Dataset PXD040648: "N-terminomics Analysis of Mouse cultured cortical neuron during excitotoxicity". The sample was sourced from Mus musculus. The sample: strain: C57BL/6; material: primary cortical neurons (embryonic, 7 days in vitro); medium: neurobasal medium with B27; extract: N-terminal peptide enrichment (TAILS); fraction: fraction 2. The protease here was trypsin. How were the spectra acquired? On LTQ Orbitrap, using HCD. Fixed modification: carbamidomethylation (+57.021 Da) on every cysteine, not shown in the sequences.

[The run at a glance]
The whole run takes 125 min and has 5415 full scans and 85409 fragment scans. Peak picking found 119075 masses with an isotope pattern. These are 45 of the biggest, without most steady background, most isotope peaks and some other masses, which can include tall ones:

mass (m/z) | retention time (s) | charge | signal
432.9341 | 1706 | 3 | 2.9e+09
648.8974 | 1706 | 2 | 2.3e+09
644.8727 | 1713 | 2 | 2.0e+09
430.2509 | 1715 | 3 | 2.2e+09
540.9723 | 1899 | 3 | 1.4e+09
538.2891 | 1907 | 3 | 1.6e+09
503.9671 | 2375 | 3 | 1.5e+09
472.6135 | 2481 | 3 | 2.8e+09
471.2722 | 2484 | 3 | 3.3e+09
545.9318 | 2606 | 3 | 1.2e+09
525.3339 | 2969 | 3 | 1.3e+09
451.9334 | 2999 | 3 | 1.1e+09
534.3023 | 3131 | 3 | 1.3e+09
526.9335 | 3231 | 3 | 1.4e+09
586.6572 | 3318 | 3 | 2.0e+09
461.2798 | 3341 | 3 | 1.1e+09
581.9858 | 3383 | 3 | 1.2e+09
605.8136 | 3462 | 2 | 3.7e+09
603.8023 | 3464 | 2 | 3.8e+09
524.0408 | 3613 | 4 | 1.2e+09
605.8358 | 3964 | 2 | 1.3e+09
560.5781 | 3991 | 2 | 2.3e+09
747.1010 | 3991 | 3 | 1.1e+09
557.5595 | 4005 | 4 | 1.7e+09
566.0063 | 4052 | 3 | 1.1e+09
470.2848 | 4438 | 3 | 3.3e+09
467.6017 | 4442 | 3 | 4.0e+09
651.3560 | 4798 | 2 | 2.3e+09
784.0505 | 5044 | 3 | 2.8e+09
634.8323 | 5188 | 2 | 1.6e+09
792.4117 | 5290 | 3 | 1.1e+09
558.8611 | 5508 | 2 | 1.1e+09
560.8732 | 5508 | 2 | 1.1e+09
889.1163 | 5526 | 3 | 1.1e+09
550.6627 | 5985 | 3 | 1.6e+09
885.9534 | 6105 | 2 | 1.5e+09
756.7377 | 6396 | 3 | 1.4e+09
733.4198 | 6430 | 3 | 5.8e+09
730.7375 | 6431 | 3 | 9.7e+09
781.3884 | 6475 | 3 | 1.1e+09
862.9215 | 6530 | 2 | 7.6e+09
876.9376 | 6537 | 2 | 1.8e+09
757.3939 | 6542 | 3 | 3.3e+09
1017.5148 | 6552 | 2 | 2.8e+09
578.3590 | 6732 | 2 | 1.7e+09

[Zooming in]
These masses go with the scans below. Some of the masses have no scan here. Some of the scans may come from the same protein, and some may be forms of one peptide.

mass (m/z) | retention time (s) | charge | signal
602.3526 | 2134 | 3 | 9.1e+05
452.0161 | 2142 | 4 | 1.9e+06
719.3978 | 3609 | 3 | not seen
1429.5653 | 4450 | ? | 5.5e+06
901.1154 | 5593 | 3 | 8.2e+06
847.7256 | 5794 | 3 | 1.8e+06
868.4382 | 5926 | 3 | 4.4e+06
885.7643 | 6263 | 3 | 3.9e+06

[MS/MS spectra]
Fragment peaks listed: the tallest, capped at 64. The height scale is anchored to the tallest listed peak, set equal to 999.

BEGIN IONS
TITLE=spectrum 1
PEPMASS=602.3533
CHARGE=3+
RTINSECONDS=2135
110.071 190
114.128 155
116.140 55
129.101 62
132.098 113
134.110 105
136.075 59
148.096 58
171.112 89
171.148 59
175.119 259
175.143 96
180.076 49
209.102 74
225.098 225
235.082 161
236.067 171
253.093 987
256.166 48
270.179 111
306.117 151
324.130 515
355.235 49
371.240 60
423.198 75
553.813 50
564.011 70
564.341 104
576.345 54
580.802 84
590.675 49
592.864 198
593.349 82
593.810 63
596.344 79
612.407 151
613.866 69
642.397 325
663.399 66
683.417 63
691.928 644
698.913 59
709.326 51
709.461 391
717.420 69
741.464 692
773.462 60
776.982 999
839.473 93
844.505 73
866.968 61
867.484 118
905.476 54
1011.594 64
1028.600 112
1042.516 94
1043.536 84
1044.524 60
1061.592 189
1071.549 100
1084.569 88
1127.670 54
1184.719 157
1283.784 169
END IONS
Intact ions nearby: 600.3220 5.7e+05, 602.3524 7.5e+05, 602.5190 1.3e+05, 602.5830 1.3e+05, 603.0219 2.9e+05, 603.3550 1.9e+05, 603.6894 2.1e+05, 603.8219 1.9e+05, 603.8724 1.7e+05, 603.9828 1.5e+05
Ranked matches:
  DHAVVVGVYRPPPK[Dimethyl]SK[Dimethyl] [tentative, 40%]
  another sequence or form [tentative, 60%]
Protein: RNA 2'-O-methyltransferase FBLL1 (Fbll1, Q80WS3), if the peptide is right
Interpreted peaks: {"776.982": "y14(2+)", "253.093": "b2", "741.464": "y13(2+)", "691.928": "y12(2+)", "324.130": "b3", "709.461": "y6", "642.397": "y11(2+)", "225.098": "a2", "592.864": "y10(2+)", "110.071": "immonium H", "1283.784": "y11", "235.082": "b2-H2O", "1184.719": "y10", "612.407": "y5", "306.117": "b3-H2O", "270.179": "internal-AVV", "564.341": "y15(3+) iso1", "175.143": "y1", "171.112": "internal-AV", "596.344": "precursor-H2O(3+)", "423.198": "b4", "209.102": "internal-HA", "564.011": "y15(3+)", "1011.594": "y8-NH3", "683.417": "y12-NH3(2+)", "136.075": "immonium Y", "355.235": "y6(2+)", "256.166": "internal-VVG"}

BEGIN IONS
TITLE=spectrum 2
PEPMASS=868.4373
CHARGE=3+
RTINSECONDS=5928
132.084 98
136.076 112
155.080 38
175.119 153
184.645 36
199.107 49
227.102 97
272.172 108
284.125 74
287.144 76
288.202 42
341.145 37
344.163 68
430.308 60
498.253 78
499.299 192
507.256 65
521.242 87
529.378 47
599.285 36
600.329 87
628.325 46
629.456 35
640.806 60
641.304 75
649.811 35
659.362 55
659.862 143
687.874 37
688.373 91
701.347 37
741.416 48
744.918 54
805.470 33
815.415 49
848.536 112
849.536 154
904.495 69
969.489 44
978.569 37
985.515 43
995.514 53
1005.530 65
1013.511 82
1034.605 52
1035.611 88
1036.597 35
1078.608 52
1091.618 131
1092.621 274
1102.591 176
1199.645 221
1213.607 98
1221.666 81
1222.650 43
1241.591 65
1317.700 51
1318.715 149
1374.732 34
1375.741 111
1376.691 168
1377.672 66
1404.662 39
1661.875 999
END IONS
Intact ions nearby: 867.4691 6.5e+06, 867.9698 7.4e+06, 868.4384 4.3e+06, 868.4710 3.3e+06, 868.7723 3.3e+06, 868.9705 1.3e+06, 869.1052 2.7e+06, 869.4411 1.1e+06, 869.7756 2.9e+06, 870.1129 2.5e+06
Ranked matches:
  MLDR[Dimethyl]DVGPTPMYPPTYLEPGIGR [doubtful, 35%]
  another sequence or form [leaning, 65%]
Protein: LIM domain-binding protein 1 (Ldb1, P70662), if the peptide is right
Interpreted peaks: {"1199.645": "y11", "499.299": "y5", "1102.591": "y10", "175.119": "y1", "136.076": "immonium Y", "1213.607": "a11", "600.329": "y11(2+)", "1013.511": "b9", "498.253": "b9-H2O(2+)", "641.304": "b5-H2O", "284.125": "internal-EPG", "904.495": "y8", "1005.530": "y9", "1241.591": "b11", "507.256": "b9(2+)", "995.514": "b9-H2O", "815.415": "b7", "741.416": "y7", "985.515": "a9", "1404.662": "b12", "701.347": "internal-PPTYLE"}

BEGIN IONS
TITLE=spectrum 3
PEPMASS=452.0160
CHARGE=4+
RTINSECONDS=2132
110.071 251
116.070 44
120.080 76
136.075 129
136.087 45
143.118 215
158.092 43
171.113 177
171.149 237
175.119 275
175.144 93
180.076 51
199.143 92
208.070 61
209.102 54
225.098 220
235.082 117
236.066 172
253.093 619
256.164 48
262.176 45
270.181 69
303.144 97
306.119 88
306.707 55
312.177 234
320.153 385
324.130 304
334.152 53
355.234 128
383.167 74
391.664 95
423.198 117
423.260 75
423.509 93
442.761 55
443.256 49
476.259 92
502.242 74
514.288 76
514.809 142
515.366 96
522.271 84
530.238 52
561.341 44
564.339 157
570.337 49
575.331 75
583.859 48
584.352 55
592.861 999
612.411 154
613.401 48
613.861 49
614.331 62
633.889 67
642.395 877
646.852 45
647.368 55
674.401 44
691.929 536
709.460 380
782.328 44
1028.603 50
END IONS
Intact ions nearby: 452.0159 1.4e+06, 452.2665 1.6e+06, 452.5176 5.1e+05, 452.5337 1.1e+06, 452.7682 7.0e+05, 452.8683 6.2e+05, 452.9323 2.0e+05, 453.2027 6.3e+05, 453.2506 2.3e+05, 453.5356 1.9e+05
Ranked matches: unknown

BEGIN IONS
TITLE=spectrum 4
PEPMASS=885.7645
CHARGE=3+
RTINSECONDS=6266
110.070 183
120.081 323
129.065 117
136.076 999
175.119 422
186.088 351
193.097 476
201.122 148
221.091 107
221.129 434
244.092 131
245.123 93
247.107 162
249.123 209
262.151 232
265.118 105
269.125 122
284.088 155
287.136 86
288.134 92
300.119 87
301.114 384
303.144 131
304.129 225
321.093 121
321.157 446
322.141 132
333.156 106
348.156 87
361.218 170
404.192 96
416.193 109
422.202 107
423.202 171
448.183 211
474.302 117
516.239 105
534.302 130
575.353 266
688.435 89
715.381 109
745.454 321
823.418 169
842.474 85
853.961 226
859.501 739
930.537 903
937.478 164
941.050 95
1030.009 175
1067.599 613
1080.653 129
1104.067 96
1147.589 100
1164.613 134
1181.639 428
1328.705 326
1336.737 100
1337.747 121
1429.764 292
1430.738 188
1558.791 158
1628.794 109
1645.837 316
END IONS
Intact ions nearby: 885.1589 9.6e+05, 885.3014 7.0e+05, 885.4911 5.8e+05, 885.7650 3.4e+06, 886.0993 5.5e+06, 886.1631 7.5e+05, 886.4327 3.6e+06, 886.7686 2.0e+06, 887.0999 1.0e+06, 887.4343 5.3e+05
Ranked matches:
  GAGYTFGQDISETFNHANGLTLVSR [confident, 98%]
Protein: Serine/threonine-protein phosphatase 2A catalytic subunit alpha isoform (Ppp2ca, P63330) (or a close relative)
Interpreted peaks: {"136.076": "immonium Y", "930.537": "y9", "859.501": "y8", "1067.599": "y10", "193.097": "internal-GY-CO", "221.129": "internal-TF-CO", "1181.639": "y11", "175.119": "y1", "301.114": "internal-GQD", "186.088": "b3", "1328.705": "y12", "120.081": "immonium F", "745.454": "y7", "1645.837": "y15", "1429.764": "y13", "575.353": "y5", "262.151": "y2", "304.129": "internal-GYT-H2O", "448.183": "internal-FGQD", "249.123": "internal-TF", "110.070": "immonium H", "1030.009": "y19(2+)", "361.218": "y3", "823.418": "y15(2+)", "937.478": "y17(2+)", "247.107": "internal-YT-H2O", "1558.791": "y14", "201.122": "internal-IS", "1164.613": "y11-NH3", "322.141": "internal-GYT", "244.092": "internal-QD", "534.302": "y10(2+)", "474.302": "y4", "129.065": "b2", "715.381": "y13(2+)", "1628.794": "y15-NH3", "221.091": "internal-GY", "333.156": "internal-FGQ", "265.118": "internal-YT", "245.123": "y2-NH3", "688.435": "y6", "842.474": "y8-NH3"}

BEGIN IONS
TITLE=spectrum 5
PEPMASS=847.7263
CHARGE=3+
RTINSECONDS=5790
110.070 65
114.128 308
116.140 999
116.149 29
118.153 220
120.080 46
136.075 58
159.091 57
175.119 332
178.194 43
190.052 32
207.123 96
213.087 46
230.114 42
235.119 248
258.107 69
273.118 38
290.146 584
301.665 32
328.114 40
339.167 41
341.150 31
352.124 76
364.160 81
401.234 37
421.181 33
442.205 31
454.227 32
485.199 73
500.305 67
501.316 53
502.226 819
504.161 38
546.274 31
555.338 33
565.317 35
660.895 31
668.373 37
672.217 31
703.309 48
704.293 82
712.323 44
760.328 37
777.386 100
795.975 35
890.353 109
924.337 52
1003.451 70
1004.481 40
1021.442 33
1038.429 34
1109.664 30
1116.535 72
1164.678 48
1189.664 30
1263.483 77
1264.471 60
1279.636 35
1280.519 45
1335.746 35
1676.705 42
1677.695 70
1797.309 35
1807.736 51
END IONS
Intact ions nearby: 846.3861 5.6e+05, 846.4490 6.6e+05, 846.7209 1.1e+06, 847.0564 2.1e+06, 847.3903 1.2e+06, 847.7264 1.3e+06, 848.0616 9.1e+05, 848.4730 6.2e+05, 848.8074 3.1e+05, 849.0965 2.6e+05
Ranked matches:
  [Dimethyl:2H(4)]-LQEVPHEGPMCDLLWSDPDDR [tentative, 40%]
  another sequence or form [tentative, 60%]
Protein: Serine/threonine-protein phosphatase 2A catalytic subunit alpha isoform (Ppp2ca, P63330) (or a close relative), if the peptide is right
Interpreted peaks: {"502.226": "y4", "290.146": "y2", "175.119": "y1", "235.119": "internal-PH", "118.153": "a1", "207.123": "internal-PH-CO", "364.160": "internal-PHE", "485.199": "y4-NH3", "1116.535": "y9", "1677.695": "y14 iso1", "1003.451": "y8", "258.107": "internal-QE", "110.070": "immonium H", "159.091": "immonium W", "213.087": "internal-DP", "1676.705": "y14", "230.114": "internal-QE-CO", "328.114": "internal-DPD", "273.118": "y2-NH3", "504.161": "internal-PMCD", "421.181": "internal-PHEG", "454.227": "internal-QEVP"}

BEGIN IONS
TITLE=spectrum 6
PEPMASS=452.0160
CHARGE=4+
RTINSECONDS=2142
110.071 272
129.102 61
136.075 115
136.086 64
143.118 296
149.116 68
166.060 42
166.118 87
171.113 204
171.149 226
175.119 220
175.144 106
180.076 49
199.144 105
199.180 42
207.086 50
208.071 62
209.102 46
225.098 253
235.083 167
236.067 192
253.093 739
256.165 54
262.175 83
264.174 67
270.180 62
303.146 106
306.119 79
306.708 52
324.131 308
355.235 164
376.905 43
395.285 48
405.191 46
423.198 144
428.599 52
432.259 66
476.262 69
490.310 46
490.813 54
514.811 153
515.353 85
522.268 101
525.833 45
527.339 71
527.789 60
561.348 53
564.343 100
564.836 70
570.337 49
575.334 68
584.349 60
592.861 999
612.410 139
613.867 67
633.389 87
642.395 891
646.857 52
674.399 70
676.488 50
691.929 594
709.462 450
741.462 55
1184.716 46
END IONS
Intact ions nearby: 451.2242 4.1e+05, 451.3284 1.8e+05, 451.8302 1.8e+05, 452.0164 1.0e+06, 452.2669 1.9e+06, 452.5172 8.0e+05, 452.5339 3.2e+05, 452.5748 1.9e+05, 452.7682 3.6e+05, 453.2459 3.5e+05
Ranked matches: unidentified

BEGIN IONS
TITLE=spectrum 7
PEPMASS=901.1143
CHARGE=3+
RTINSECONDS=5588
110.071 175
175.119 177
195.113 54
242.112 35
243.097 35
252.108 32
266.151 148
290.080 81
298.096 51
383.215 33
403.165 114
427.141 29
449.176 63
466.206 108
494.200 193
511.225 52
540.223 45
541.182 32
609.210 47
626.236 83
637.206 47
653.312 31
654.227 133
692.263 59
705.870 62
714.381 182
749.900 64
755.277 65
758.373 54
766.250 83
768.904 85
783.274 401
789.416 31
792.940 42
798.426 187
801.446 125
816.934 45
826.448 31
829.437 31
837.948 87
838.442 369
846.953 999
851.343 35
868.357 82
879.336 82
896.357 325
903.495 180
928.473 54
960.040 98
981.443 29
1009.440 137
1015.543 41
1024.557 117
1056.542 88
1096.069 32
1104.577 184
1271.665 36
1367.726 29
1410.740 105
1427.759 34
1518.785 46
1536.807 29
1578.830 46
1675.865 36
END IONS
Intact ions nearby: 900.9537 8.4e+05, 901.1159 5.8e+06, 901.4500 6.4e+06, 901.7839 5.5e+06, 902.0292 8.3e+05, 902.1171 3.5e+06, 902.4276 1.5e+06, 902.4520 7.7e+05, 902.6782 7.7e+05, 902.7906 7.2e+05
Ranked matches:
  [Acetyl]-AENHCELLPPAPSGLGAGLGGGLCRR [fairly confident, 90%]
Protein: BTB/POZ domain-containing protein KCTD5 (Kctd5, Q8VC57)
Interpreted peaks: {"846.953": "y18(2+)", "783.274": "b6", "838.442": "y18-NH3(2+)", "896.357": "b7", "494.200": "b4", "798.426": "y17(2+)", "1104.577": "y22(2+)", "714.381": "y15(2+)", "903.495": "y19(2+)", "175.119": "y1", "110.071": "immonium H", "266.151": "internal-PPA", "1009.440": "b8", "654.227": "b5", "1024.557": "y21(2+)", "403.165": "internal-CEL", "466.206": "a4", "1410.740": "y15-NH3", "960.040": "y20(2+)", "1056.542": "y11-NH3", "837.948": "y18-H2O(2+)", "766.250": "b6-NH3", "626.236": "a5", "868.357": "a7", "879.336": "b7-NH3", "290.080": "internal-CE", "755.277": "a6", "749.900": "y16(2+)", "705.870": "y15-NH3(2+)", "195.113": "internal-PP", "758.373": "y7-NH3", "928.473": "y9-NH3", "298.096": "internal-HC", "637.206": "b5-NH3", "1578.830": "y17-NH3", "540.223": "internal-HCEL", "1675.865": "y18-NH3", "242.112": "internal-PSG", "243.097": "b2", "1427.759": "y15", "252.108": "internal-NH", "541.182": "internal-ENHC", "1096.069": "y22-NH3(2+)", "789.416": "y17-H2O(2+)", "981.443": "a8", "427.141": "internal-HCE"}

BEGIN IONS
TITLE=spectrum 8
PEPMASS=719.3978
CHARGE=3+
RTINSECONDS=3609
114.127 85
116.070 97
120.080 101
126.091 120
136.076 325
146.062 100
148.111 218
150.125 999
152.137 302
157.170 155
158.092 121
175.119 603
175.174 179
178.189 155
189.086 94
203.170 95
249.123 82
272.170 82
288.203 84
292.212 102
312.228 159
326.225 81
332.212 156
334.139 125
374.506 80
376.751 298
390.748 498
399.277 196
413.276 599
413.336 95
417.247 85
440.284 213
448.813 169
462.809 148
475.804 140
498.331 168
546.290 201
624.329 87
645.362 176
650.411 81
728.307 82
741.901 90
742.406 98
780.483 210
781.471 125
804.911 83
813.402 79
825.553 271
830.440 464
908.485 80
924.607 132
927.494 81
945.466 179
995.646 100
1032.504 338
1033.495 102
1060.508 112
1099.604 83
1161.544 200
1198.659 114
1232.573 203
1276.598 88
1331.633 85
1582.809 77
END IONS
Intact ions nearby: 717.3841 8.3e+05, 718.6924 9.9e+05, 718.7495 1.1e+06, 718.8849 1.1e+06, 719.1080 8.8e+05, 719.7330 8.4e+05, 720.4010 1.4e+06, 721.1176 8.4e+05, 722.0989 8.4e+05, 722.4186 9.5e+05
Ranked matches:
  [Dimethyl]-K[Dimethyl]LK[Dimethyl]ELEVAESDGQVELER [fairly confident, 90%]
Protein: Hsp90 co-chaperone Cdc37 (Cdc37, Q61081)
Interpreted peaks: {"175.119": "y1", "413.276": "b6(2+)", "830.440": "y7", "1032.504": "y9", "825.553": "b6", "1232.573": "y11", "546.290": "y4", "1161.544": "y10", "945.466": "y8", "645.362": "y5", "498.331": "b8(2+)", "157.170": "a1", "462.809": "b7(2+)", "924.607": "b7", "158.092": "y1-NH3", "292.212": "b4(2+)", "995.646": "b8", "417.247": "y3", "1331.633": "y12", "813.402": "y7-NH3"}

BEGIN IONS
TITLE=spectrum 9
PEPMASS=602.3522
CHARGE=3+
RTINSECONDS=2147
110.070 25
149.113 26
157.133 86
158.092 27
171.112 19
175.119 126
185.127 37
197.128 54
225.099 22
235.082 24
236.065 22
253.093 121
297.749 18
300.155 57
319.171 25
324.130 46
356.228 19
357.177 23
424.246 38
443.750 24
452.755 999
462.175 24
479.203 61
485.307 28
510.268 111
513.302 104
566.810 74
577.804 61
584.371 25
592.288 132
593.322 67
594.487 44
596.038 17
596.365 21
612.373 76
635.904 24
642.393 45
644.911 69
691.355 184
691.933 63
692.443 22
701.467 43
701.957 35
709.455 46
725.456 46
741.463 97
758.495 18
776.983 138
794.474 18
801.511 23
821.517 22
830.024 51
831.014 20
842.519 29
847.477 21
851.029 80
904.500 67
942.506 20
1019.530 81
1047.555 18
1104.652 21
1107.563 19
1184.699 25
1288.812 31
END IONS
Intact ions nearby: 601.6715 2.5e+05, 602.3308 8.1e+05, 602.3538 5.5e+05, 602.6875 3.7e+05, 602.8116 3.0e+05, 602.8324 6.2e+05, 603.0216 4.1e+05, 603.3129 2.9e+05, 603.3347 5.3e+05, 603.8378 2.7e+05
Ranked matches:
  DHAVVVGVYRPPPK[Dimethyl]SK[Dimethyl] [tentative, 40%]
  another sequence or form [tentative, 60%]
Protein: RNA 2'-O-methyltransferase FBLL1 (Fbll1, Q80WS3), if the peptide is right
Interpreted peaks: {"776.983": "y14(2+)", "253.093": "b2", "741.463": "y13(2+)", "157.133": "y1-H2O", "691.933": "y12(2+)", "324.130": "b3", "709.455": "y6", "642.393": "y11(2+)", "110.070": "immonium H", "1184.699": "y10", "235.082": "b2-H2O", "225.099": "a2", "692.443": "y6-NH3"}

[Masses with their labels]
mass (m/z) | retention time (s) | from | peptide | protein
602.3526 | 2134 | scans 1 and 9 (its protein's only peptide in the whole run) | DHAVVVGVYRPPPK[Dimethyl]SK[Dimethyl] (only a guess) | Fbll1, if the peptide is right (rests on one peptide)
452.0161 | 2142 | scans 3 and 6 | no label | -
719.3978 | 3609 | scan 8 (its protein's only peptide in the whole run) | [Dimethyl]-K[Dimethyl]LK[Dimethyl]ELEVAESDGQVELER | Cdc37 (rests on one peptide)
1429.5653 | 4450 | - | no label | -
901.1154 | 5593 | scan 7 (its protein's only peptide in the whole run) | [Acetyl]-AENHCELLPPAPSGLGAGLGGGLCRR | Kctd5 (rests on one peptide)
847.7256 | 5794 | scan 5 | [Dimethyl:2H(4)]-LQEVPHEGPMCDLLWSDPDDR (only a guess) | Ppp2ca (or a close relative), if the peptide is right
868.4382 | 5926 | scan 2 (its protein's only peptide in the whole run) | MLDR[Dimethyl]DVGPTPMYPPTYLEPGIGR (only a guess) | Ldb1, if the peptide is right (rests on one peptide)
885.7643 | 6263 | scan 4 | GAGYTFGQDISETFNHANGLTLVSR | Ppp2ca (or a close relative)